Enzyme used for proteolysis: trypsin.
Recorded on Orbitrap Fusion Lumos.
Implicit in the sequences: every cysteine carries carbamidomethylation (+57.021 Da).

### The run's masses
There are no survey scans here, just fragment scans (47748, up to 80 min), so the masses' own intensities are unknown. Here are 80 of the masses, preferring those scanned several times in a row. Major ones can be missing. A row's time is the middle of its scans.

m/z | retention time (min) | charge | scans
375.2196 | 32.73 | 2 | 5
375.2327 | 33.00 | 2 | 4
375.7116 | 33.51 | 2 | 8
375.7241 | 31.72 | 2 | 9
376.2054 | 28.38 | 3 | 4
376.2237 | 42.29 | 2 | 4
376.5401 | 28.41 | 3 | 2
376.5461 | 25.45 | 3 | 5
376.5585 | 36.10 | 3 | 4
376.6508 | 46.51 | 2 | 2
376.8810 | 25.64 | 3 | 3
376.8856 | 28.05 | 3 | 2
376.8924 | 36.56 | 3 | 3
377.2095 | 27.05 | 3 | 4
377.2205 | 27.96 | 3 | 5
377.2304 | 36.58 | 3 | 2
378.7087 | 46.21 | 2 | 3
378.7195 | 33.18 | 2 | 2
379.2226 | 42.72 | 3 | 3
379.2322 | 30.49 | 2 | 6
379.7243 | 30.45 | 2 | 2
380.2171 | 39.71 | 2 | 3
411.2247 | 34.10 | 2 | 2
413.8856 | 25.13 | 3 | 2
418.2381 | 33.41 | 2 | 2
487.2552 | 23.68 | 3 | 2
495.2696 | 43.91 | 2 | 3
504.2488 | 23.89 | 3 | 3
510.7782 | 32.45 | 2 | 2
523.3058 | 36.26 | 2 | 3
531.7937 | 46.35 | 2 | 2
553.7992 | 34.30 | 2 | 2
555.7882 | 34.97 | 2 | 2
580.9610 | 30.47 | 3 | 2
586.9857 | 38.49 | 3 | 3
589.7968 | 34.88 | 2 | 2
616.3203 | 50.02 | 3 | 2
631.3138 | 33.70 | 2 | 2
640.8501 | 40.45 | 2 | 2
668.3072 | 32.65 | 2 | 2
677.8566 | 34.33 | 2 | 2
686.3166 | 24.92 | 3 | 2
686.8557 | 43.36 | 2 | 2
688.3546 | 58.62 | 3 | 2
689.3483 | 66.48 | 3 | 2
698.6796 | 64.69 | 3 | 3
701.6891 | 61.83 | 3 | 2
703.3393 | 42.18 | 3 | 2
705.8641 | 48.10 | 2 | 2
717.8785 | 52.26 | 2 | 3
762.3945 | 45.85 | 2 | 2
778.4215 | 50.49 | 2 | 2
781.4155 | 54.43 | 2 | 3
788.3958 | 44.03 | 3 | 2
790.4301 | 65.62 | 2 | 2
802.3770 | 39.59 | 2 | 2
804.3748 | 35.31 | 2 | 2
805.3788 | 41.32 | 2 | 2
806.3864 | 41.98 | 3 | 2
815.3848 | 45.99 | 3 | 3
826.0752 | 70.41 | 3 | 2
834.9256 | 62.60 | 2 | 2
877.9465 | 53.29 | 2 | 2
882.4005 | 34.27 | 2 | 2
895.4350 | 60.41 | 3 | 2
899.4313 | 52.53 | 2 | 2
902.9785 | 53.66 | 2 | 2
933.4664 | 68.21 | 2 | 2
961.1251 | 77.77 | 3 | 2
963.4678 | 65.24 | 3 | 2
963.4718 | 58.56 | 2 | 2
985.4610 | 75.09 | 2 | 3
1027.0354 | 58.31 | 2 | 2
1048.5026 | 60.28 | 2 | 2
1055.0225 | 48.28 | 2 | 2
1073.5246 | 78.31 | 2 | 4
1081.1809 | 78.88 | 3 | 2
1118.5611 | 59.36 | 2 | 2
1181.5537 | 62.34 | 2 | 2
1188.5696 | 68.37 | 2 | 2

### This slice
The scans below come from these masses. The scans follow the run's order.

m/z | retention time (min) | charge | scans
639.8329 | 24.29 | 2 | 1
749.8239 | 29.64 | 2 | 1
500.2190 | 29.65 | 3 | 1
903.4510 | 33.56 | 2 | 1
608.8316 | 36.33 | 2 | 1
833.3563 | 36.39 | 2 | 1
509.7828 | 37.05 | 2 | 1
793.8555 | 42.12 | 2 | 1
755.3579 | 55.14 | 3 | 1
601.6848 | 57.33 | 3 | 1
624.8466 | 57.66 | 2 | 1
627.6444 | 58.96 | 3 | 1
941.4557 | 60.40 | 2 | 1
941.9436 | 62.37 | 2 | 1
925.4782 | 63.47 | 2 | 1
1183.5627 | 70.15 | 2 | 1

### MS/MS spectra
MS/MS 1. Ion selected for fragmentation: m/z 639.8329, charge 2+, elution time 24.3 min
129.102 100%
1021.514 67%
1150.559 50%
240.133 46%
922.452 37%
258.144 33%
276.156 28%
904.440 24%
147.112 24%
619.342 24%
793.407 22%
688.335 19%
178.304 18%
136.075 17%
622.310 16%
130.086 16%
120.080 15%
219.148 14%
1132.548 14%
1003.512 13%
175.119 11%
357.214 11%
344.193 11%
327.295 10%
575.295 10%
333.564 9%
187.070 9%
Explained peaks:
147.112 → y1
276.156 → y2
619.342 → y5
793.407 → y7
922.452 → y8
1021.514 → y9
1150.559 → y10
258.144 → b2
357.214 → b3
904.440 → b8
1003.512 → b9
1132.548 → b10
129.102 → y1-H2O
130.086 → y1-NH3
240.133 → b2-H2O
120.080 → immonium F
Potential peptides:
* KEVESSPFVEK | 99%

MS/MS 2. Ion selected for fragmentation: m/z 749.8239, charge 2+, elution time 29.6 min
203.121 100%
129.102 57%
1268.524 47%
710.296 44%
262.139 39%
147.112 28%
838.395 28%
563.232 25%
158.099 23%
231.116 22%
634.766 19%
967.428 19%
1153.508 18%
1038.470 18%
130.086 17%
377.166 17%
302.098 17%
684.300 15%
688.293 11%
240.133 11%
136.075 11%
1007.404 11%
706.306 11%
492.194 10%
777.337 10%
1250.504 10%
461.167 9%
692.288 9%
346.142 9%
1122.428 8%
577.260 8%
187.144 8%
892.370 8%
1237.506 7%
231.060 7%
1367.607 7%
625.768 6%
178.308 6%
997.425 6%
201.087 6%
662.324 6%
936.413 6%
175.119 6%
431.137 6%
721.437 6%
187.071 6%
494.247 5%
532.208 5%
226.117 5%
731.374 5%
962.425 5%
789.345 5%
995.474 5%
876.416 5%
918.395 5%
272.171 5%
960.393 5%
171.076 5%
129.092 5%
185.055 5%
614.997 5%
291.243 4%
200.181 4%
Explained peaks:
147.112 → y1
262.139 → y2
377.166 → y3
492.194 → y4
563.232 → y5
710.296 → y6
838.395 → y7
967.428 → y8
1038.470 → y9
1153.508 → y10
577.260 → y10++
1268.524 → y11
634.766 → y11++
1367.607 → y12
684.300 → y12++
231.116 → b2
346.142 → b3
461.167 → b4
532.208 → b5
789.345 → b7
936.413 → b8
1237.506 → b11
129.102 → y1-H2O
130.086 → y1-NH3
692.288 → y6-H2O
1250.504 → y11-H2O
625.768 → y11-H2O++
918.395 → b8-H2O
203.121 → a2
187.071 → internal DA
201.087 → internal AE
231.060 → internal N[Deamidated]D
302.098 → internal N[Deamidated]DA
431.137 → internal N[Deamidated]DAE
Potential peptides:
* MVN[Deamidated]DAEKFADDDK | 99%

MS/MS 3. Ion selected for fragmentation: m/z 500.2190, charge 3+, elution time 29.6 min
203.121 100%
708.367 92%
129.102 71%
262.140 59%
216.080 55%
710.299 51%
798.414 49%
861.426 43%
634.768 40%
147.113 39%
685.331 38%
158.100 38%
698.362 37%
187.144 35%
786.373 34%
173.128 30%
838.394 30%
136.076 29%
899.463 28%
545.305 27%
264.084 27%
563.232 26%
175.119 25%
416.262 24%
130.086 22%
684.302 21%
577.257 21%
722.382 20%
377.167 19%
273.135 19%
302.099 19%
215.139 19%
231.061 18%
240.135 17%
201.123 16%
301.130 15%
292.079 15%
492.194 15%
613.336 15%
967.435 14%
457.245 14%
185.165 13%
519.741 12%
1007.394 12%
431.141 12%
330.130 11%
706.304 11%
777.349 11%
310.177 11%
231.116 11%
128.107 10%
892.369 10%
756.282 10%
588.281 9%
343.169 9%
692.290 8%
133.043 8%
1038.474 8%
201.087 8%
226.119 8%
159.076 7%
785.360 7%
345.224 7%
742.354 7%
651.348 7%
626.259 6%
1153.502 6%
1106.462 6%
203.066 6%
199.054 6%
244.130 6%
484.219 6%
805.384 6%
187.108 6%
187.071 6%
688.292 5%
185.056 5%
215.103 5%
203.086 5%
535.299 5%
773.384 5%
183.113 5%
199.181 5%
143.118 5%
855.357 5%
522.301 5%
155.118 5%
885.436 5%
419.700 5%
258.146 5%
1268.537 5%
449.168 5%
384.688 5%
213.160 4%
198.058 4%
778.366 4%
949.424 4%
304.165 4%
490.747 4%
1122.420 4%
The same neutral mass as scan 2, in a different charge state and at about the same time. The peaks in common include that scan's y7, y8, y9, y10, y10++, y11, y11++ and y12++.
Explained peaks:
147.113 → y1
262.140 → y2
377.167 → y3
492.194 → y4
563.232 → y5
710.299 → y6
838.394 → y7
419.700 → y7++
967.435 → y8
484.219 → y8++
1038.474 → y9
519.741 → y9++
1153.502 → y10
577.257 → y10++
1268.537 → y11
634.768 → y11++
684.302 → y12++
231.116 → b2
129.102 → y1-H2O
130.086 → y1-NH3
244.130 → y2-H2O
692.290 → y6-H2O
949.424 → y8-H2O
626.259 → y11-NH3++
203.121 → a2
302.099 → internal N[Deamidated]DA
330.130 → internal VN[Deamidated]D
431.141 → internal N[Deamidated]DAE
449.168 → internal FADD
Potential peptides:
* MVN[Deamidated]DAEKFADDDK | 90%

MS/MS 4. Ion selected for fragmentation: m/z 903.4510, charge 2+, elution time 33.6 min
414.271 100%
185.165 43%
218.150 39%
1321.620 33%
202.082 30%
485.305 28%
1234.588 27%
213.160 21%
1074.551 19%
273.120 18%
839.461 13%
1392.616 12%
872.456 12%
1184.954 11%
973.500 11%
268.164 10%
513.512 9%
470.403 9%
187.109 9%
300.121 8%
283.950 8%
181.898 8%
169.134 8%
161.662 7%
Explained peaks:
218.150 → y2
414.271 → y4
485.305 → y5
872.456 → y8
973.500 → y9
1074.551 → y10
1234.588 → y11
1321.620 → y12
213.160 → b2
1392.616 → b13
185.165 → a2
202.082 → internal SN
268.164 → internal APV
273.120 → internal SNA
Potential peptides:
* VISNASCTTNCLAPVAK | 99%

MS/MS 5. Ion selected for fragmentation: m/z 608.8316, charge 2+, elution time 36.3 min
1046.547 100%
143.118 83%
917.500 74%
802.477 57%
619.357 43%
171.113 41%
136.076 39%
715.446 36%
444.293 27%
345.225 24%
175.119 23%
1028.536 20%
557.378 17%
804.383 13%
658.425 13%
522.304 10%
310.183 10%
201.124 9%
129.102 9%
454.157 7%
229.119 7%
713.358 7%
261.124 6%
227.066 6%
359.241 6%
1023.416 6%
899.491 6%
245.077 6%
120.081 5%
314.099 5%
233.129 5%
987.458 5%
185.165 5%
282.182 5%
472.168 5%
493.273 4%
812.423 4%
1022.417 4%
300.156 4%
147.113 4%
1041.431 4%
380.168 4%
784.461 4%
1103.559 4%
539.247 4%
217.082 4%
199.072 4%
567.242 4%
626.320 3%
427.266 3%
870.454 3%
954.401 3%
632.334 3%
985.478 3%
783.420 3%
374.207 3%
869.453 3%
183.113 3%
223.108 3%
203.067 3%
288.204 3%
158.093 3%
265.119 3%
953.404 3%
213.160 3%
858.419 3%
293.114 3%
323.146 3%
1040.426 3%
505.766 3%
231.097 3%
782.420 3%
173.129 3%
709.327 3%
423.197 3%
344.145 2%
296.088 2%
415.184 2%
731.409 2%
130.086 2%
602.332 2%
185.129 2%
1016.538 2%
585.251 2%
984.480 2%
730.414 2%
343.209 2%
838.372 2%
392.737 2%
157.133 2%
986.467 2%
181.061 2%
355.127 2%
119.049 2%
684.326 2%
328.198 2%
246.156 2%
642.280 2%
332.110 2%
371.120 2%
Explained peaks:
175.119 → y1
288.204 → y2
345.225 → y3
444.293 → y4
557.378 → y5
658.425 → y6
715.446 → y7
802.477 → y8
917.500 → y9
1046.547 → y10
171.113 → b2
300.156 → b3
415.184 → b4
158.093 → y1-NH3
328.198 → y3-NH3
427.266 → y4-NH3
784.461 → y8-H2O
392.737 → y8-H2O++
899.491 → y9-H2O
1028.536 → y10-H2O
642.280 → b7-H2O
143.118 → a2
185.165 → internal IV-CO
201.124 → internal VE-CO
203.067 → internal N[Deamidated]S
213.160 → internal IV
217.082 → internal EN[Deamidated]-CO
227.066 → internal EN[Deamidated]-H2O
229.119 → internal VE
245.077 → internal EN[Deamidated]
314.099 → internal EN[Deamidated]S-H2O
332.110 → internal EN[Deamidated]S
344.145 → internal VEN[Deamidated]
Potential peptides:
* AVEN[Deamidated]SGTIVGIR | 99%

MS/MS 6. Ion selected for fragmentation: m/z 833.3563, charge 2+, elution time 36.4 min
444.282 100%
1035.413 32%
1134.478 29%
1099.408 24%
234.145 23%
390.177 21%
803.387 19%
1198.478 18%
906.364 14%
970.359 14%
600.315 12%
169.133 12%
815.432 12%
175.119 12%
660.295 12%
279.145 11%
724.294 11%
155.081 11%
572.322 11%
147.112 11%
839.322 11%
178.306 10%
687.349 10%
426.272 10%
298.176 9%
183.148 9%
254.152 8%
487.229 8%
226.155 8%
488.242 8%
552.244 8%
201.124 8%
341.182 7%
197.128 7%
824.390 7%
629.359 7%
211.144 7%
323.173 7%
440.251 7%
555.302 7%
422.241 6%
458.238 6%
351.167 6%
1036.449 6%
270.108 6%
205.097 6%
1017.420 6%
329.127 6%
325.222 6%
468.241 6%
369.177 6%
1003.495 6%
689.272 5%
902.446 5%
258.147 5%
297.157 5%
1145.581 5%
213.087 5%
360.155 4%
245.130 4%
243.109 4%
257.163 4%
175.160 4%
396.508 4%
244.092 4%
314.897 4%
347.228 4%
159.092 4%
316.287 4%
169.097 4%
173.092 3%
Explained peaks:
175.119 → y1
552.244 → y4
724.294 → y6
839.322 → y7
970.359 → y8
1099.408 → y9
1198.478 → y10
369.177 → b4
468.241 → b5
660.295 → y6-CH4SO
906.364 → y8-CH4SO
1134.478 → y10-CH4SO
351.167 → b4-H2O
341.182 → a4
440.251 → a5
Potential peptides:
* VDGPVVEMDGDEM[Oxidation]TR | 99%

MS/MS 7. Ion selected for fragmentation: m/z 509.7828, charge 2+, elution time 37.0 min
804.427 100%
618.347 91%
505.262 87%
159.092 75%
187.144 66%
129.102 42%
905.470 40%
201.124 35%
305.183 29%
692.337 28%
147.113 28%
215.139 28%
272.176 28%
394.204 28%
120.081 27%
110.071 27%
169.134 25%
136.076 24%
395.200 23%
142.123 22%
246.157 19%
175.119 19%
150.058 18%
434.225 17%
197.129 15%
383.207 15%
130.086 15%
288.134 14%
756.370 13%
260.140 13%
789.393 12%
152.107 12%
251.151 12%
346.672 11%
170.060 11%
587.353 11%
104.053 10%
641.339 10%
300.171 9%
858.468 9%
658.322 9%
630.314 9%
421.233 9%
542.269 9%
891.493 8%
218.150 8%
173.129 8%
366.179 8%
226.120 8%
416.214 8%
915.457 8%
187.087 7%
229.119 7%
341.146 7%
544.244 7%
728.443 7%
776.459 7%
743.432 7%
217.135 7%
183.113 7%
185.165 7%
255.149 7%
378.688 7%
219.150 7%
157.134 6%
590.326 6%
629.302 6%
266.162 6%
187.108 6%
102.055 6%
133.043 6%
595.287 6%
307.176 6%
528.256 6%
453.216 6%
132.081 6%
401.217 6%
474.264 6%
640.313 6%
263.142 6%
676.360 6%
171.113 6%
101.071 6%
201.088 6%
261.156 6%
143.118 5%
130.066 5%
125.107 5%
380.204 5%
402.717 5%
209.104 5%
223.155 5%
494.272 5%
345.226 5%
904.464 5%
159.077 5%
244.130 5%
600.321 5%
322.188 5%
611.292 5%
Explained peaks:
147.113 → y1
218.150 → y2
305.183 → y3
434.225 → y4
505.262 → y5
618.347 → y6
804.427 → y7
402.717 → y7++
905.470 → y8
215.139 → b2
401.217 → b3
129.102 → y1-H2O
130.086 → y1-NH3
201.124 → y2-NH3
416.214 → y4-H2O
209.104 → y4-NH3++
244.130 → y5-H2O++
394.204 → y7-NH3++
197.129 → b2-H2O
383.207 → b3-H2O
187.144 → a2
159.077 → internal SA
201.088 → internal AE
260.140 → internal TW-CO
272.176 → internal WI-CO
288.134 → internal TW
300.171 → internal WI
102.055 → immonium E
159.092 → immonium W
Potential peptides:
* LTWIAESAK | 99%

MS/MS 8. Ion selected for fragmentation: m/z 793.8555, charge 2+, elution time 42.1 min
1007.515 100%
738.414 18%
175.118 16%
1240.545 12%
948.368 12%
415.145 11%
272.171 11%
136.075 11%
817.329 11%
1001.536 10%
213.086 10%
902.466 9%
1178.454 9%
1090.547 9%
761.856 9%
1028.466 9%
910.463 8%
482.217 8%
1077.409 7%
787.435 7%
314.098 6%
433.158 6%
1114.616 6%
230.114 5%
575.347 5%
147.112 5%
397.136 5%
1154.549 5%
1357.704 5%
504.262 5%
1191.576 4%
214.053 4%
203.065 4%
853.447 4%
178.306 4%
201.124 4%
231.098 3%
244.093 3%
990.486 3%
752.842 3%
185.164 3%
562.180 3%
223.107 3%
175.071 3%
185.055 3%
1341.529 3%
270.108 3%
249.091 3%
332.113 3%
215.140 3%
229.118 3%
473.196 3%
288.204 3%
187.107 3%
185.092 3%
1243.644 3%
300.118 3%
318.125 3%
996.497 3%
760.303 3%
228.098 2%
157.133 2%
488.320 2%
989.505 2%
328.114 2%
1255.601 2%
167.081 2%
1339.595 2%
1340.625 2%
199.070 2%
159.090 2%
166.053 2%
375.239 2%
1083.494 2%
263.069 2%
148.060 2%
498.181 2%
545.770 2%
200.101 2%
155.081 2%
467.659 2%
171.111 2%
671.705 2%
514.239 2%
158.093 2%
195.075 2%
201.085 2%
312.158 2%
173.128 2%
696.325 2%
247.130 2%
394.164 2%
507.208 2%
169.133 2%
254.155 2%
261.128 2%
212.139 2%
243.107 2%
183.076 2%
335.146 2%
Explained peaks:
175.118 → y1
288.204 → y2
375.239 → y3
488.320 → y4
575.347 → y5
738.414 → y6
853.447 → y7
910.463 → y8
1007.515 → y9
504.262 → y9++
1154.549 → y10
1255.601 → y11
203.065 → b2
332.113 → b3
433.158 → b4
158.093 → y1-NH3
989.505 → y9-H2O
990.486 → y9-NH3
1090.547 → y10-CH4SO
185.055 → b2-H2O
314.098 → b3-H2O
415.145 → b4-H2O
562.180 → b5-H2O
175.071 → a2
761.856 → precursor-CH4SO++
155.081 → internal PG
173.128 → internal SL-CO
201.124 → internal SL
213.086 → internal ET-H2O
231.098 → internal ET
249.091 → internal TM[Oxidation]
270.108 → internal PGN[Deamidated]
136.075 → immonium Y
Potential peptides:
* DSETM[Oxidation]PGN[Deamidated]YSLSIR | 99%

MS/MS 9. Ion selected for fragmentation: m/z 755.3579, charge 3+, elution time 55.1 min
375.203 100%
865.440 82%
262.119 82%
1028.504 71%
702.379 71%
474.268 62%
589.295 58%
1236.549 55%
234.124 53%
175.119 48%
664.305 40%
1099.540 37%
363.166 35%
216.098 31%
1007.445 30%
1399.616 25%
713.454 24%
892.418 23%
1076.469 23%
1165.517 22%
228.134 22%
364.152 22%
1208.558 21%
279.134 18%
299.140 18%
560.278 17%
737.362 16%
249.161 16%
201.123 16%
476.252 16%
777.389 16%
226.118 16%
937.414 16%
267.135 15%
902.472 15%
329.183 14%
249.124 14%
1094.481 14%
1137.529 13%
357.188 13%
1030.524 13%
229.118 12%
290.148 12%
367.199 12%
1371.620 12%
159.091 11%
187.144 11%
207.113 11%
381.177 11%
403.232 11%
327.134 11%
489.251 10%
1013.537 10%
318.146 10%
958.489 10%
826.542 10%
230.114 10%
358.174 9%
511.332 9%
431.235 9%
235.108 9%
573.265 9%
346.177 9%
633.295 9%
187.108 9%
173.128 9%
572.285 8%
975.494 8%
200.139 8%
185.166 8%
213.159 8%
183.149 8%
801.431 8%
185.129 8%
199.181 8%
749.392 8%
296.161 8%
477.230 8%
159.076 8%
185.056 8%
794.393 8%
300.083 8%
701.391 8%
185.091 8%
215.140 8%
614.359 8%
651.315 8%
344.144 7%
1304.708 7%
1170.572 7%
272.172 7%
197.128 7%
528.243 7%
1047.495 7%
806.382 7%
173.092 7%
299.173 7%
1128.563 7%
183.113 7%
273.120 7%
Explained peaks:
175.119 → y1
290.148 → y2
403.232 → y3
474.268 → y4
589.295 → y5
702.379 → y6
865.440 → y7
1028.504 → y8
1099.540 → y9
1170.572 → y10
664.305 → b5
777.389 → b6
892.418 → b7
1007.445 → b8
1094.481 → b9
1165.517 → b10
1236.549 → b11
1399.616 → b12
273.120 → y2-NH3
1076.469 → b9-H2O
749.392 → a6
1208.558 → a11
1371.620 → a12
230.114 → internal SAA
344.144 → internal LN[Deamidated]D
Potential peptides:
* SREYQLN[Deamidated]DSAAYYLN[Deamidated]ALDR | 99%

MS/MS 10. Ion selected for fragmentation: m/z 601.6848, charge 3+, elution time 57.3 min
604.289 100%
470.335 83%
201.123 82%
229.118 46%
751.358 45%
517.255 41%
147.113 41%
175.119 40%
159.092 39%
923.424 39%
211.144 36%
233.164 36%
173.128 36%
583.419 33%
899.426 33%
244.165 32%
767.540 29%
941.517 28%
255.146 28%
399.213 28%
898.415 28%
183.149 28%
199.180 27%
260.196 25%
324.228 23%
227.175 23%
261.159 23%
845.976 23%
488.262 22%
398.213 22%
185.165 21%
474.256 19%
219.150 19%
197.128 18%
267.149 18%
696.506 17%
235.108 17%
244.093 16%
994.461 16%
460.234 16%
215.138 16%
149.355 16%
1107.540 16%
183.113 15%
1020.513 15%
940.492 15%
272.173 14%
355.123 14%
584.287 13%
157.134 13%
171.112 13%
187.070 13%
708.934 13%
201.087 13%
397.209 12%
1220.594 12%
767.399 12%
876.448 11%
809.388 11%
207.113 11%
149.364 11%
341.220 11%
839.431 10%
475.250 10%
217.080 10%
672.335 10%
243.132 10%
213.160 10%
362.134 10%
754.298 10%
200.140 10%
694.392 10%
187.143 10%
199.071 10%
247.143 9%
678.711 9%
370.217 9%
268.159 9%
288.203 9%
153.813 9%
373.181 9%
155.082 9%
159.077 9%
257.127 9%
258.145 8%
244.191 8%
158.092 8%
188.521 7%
Explained peaks:
147.113 → y1
260.196 → y2
187.143 → y3++
470.335 → y4
583.419 → y5
696.506 → y6
767.540 → y7
201.123 → b2
809.388 → b8
923.424 → b9
1107.540 → b11
183.113 → b2-H2O
173.128 → a2
324.228 → internal ILP
Potential peptides:
* LSDGGHIENLAILPLLK | 99%

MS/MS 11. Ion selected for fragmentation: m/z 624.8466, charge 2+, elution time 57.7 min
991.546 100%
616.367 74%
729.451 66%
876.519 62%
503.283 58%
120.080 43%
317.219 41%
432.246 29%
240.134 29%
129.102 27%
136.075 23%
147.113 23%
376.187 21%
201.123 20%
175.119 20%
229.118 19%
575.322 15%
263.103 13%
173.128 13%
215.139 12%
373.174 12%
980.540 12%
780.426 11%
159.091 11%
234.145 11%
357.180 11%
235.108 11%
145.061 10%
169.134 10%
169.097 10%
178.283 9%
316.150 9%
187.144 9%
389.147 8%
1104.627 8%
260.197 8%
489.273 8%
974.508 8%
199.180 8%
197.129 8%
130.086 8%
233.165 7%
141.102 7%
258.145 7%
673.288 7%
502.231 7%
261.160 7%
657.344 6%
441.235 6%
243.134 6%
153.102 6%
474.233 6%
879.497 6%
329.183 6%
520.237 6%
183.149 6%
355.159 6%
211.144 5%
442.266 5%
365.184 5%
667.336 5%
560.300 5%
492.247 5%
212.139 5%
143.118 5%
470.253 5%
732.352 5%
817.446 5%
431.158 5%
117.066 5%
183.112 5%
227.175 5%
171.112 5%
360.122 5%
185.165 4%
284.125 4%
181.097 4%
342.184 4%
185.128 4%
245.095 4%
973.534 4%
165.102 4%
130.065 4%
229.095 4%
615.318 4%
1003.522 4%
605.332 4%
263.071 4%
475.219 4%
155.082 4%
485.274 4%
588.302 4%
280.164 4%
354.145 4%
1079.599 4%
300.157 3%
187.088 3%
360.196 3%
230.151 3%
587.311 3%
Explained peaks:
147.113 → y1
260.197 → y2
317.219 → y3
432.246 → y4
503.283 → y5
616.367 → y6
729.451 → y7
876.519 → y8
991.546 → y9
1104.627 → y10
145.061 → b2
258.145 → b3
373.174 → b4
520.237 → b5
817.446 → b8
129.102 → y1-H2O
130.086 → y1-NH3
485.274 → y5-H2O
973.534 → y9-H2O
240.134 → b3-H2O
355.159 → b4-H2O
502.231 → b5-H2O
615.318 → b6-H2O
117.066 → a2
230.151 → a3
492.247 → a5
143.118 → internal GL-CO
171.112 → internal GL
173.128 → internal SI-CO
183.112 → internal SI-H2O
185.128 → internal IA
199.180 → internal LI-CO
201.123 → internal SI
227.175 → internal LI
229.118 → internal IN[Deamidated]
233.165 → internal FL-CO
235.108 → internal N[Deamidated]F-CO
261.160 → internal FL
263.103 → internal N[Deamidated]F
300.157 → internal IAD
316.150 → internal SIN[Deamidated]
357.180 → internal IADG
376.187 → internal IN[Deamidated]F
489.273 → internal IN[Deamidated]FL
120.080 → immonium F
Potential peptides:
* GSIN[Deamidated]FLIADGLK | 99%

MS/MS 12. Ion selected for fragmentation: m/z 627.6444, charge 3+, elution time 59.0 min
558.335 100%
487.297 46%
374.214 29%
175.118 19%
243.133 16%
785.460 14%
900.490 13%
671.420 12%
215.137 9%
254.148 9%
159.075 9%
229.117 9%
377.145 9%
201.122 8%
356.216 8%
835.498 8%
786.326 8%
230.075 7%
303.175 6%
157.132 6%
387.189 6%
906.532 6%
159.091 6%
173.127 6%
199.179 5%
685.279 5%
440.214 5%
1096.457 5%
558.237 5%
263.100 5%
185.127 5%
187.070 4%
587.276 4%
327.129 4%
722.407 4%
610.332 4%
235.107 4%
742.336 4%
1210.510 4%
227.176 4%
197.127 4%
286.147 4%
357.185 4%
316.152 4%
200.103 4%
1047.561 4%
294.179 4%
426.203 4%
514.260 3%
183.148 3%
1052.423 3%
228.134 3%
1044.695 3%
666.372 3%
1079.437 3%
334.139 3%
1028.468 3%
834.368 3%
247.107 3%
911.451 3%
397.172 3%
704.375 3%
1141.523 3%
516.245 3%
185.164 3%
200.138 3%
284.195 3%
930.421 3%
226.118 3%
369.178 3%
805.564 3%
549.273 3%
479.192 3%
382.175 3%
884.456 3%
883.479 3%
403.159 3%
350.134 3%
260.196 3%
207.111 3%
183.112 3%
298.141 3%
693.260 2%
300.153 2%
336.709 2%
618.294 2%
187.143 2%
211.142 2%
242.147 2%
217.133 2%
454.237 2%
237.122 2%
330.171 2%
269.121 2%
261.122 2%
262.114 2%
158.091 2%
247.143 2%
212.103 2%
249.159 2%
Explained peaks:
175.118 → y1
303.175 → y2
374.214 → y3
487.297 → y4
558.335 → y5
671.420 → y6
785.460 → y7
900.490 → y8
1047.561 → y9
159.075 → b2
387.189 → b4
834.368 → b8
1096.457 → b10
1210.510 → b11
158.091 → y1-NH3
286.147 → y2-NH3
357.185 → y3-NH3
883.479 → y8-NH3
254.148 → b3-H2O
369.178 → b4-H2O
440.214 → b5-H2O
587.276 → b6-H2O
1079.437 → b10-NH3
157.132 → internal IA-CO
173.127 → internal SI-CO
183.112 → internal SI-H2O
185.127 → internal IA
187.070 → internal DA
200.103 → internal AQ
200.138 → internal NI-CO
201.122 → internal SI
228.134 → internal NI
229.117 → internal ID
230.075 → internal DN
235.107 → internal FD-CO
263.100 → internal FD
298.141 → internal SID-H2O
300.153 → internal IDA
316.152 → internal SID
334.139 → internal DAF
377.145 → internal FDN
Potential peptides:
* ASIDAFDNFDNIALAQR | 99%

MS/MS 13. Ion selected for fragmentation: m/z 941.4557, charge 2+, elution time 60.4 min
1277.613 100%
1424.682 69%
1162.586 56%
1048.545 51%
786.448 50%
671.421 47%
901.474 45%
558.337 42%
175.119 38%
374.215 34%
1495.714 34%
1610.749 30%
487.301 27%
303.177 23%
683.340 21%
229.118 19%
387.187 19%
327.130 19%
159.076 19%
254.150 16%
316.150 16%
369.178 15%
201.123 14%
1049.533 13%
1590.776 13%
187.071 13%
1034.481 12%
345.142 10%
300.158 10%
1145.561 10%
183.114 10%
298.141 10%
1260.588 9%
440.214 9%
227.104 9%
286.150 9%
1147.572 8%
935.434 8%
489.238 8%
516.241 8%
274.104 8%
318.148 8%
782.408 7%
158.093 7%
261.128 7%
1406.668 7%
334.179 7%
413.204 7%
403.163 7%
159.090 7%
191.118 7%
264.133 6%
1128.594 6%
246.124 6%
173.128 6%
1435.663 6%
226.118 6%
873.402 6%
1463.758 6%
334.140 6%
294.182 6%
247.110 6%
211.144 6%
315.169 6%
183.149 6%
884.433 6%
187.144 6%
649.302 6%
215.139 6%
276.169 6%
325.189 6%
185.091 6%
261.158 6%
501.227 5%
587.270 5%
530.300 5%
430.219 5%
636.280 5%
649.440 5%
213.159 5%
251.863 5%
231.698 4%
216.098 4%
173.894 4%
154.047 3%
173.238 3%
Relative to scan 12, this peptide measures about 0.99 Da heavier. The peaks in common include scan 12's b2, b4, y1, y2, y3, y4, y5 and y6. Shifted by that mass: that scan's y7 to 786.448, y8 to 901.474, y9 to 1048.545.
Explained peaks:
175.119 → y1
303.177 → y2
374.215 → y3
487.301 → y4
558.337 → y5
671.421 → y6
786.448 → y7
901.474 → y8
1048.545 → y9
1162.586 → y10
1277.613 → y11
1424.682 → y12
1495.714 → y13
1610.749 → y14
159.076 → b2
387.187 → b4
158.093 → y1-NH3
286.150 → y2-NH3
1145.561 → y10-NH3
1260.588 → y11-NH3
1406.668 → y12-H2O
254.150 → b3-H2O
369.178 → b4-H2O
440.214 → b5-H2O
173.128 → internal SI-CO
183.114 → internal SI-H2O
187.071 → internal DA
201.123 → internal SI
229.118 → internal ID
298.141 → internal SID-H2O
300.158 → internal IDA
316.150 → internal SID
334.140 → internal DAF
Potential peptides:
* ASIDAFDNFDN[Deamidated]IALAQR | 99%

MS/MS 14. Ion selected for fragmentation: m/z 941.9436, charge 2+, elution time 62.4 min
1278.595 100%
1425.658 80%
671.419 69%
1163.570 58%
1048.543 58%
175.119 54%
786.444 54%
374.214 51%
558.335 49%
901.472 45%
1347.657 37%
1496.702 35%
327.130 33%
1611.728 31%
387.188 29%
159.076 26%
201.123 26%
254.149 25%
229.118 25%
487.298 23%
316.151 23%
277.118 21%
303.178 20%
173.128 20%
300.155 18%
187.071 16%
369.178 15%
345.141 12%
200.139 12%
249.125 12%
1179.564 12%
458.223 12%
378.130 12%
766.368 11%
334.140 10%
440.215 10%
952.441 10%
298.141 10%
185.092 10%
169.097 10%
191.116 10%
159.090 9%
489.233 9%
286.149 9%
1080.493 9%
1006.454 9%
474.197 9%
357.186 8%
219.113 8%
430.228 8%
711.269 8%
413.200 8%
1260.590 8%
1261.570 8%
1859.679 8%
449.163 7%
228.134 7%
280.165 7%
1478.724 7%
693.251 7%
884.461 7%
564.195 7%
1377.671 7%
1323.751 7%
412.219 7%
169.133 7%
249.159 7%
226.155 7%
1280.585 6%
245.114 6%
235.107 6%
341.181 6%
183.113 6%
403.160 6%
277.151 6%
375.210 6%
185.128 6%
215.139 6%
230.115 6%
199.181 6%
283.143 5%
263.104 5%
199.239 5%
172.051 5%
Against scan 13, the neutral mass is about 0.98 Da heavier. Shared peaks include that scan's y2, y3, y4, y5, y6, y7, y8 and y9. Shifted by that mass: that scan's y10 to 1163.570, y11 to 1278.595, y12 to 1425.658, y13 to 1496.702, y14 to 1611.728.
Explained peaks:
175.119 → y1
303.178 → y2
374.214 → y3
487.298 → y4
558.335 → y5
671.419 → y6
786.444 → y7
901.472 → y8
1048.543 → y9
1163.570 → y10
1278.595 → y11
1425.658 → y12
1496.702 → y13
1611.728 → y14
159.076 → b2
387.188 → b4
458.223 → b5
286.149 → y2-NH3
357.186 → y3-NH3
1260.590 → y11-H2O
1261.570 → y11-NH3
254.149 → b3-H2O
369.178 → b4-H2O
440.215 → b5-H2O
430.228 → a5
173.128 → internal SI-CO
183.113 → internal SI-H2O
185.128 → internal IA
187.071 → internal DA
191.116 → internal AF-CO
201.123 → internal SI
219.113 → internal AF
229.118 → internal ID
235.107 → internal FD-CO
263.104 → internal FD
298.141 → internal SID-H2O
300.155 → internal IDA
316.151 → internal SID
334.140 → internal DAF
378.130 → internal FDN[Deamidated]
449.163 → internal DAFD
Potential peptides:
* ASIDAFDN[Deamidated]FDN[Deamidated]IALAQR | 99%

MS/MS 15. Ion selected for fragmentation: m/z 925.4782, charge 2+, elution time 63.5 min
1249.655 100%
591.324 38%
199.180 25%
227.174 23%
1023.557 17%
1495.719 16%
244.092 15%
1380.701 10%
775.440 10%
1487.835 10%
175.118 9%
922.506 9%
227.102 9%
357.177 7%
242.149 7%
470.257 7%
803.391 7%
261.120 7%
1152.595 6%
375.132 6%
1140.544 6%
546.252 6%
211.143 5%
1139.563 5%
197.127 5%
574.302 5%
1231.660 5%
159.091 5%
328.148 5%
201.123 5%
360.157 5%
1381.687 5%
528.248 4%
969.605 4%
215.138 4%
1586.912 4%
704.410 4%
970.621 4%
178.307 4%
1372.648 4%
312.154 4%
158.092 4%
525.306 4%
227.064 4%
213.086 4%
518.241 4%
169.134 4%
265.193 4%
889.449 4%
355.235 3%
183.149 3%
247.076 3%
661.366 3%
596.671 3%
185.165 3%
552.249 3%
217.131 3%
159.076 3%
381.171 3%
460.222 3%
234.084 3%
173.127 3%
Explained peaks:
175.118 → y1
591.324 → y5
704.410 → y6
775.440 → y7
922.506 → y8
1249.655 → y11
1380.701 → y12
1495.719 → y13
227.174 → b2
355.235 → b3
470.257 → b4
158.092 → y1-NH3
574.302 → y5-NH3
1231.660 → y11-H2O
803.391 → y14-H2O++
199.180 → a2
183.149 → internal IP-CO
211.143 → internal IP
242.149 → internal LQ
244.092 → internal QD
247.076 → internal DM
328.148 → internal P[Oxidation]DV
357.177 → internal LQD
375.132 → internal QDM
546.252 → internal P[Oxidation]DVFA
Potential peptides:
* LLQDMP[Oxidation]DVFAIPTAFR | 60%
* LLQDM[Oxidation]PDVFAIPTAFR | 35%

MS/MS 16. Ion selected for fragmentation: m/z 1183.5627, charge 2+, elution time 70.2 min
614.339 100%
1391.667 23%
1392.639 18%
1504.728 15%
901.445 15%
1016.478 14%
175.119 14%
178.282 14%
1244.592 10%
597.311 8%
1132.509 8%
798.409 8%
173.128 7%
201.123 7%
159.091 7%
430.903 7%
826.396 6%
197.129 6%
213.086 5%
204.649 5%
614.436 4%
Explained peaks:
175.119 → y1
614.339 → y5
901.445 → y8
1016.478 → y9
1244.592 → y11
1391.667 → y12
1504.728 → y13
597.311 → y5-NH3
173.128 → internal LS-CO
201.123 → internal LS
213.086 → internal DP
159.091 → immonium W
Potential peptides:
* EGLSSQMQLFLDDATDPWGVR isolated at M+1 | 90%

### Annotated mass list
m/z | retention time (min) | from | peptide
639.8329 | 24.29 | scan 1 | KEVESSPFVEK
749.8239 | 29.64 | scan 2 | MVN[Deamidated]DAEKFADDDK
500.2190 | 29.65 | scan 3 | MVN[Deamidated]DAEKFADDDK
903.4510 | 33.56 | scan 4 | VISNASCTTNCLAPVAK
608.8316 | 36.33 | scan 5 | AVEN[Deamidated]SGTIVGIR
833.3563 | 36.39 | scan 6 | VDGPVVEMDGDEM[Oxidation]TR
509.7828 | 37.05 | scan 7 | LTWIAESAK
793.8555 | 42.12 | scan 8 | DSETM[Oxidation]PGN[Deamidated]YSLSIR
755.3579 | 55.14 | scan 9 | SREYQLN[Deamidated]DSAAYYLN[Deamidated]ALDR
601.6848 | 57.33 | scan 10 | LSDGGHIENLAILPLLK
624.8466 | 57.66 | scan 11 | GSIN[Deamidated]FLIADGLK
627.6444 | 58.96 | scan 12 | ASIDAFDNFDNIALAQR
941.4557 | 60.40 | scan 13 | ASIDAFDNFDN[Deamidated]IALAQR
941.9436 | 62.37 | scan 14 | ASIDAFDN[Deamidated]FDN[Deamidated]IALAQR
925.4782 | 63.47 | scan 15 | LLQDMP[Oxidation]DVFAIPTAFR (site uncertain)
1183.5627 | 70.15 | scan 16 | EGLSSQMQLFLDDATDPWGVR isolated at M+1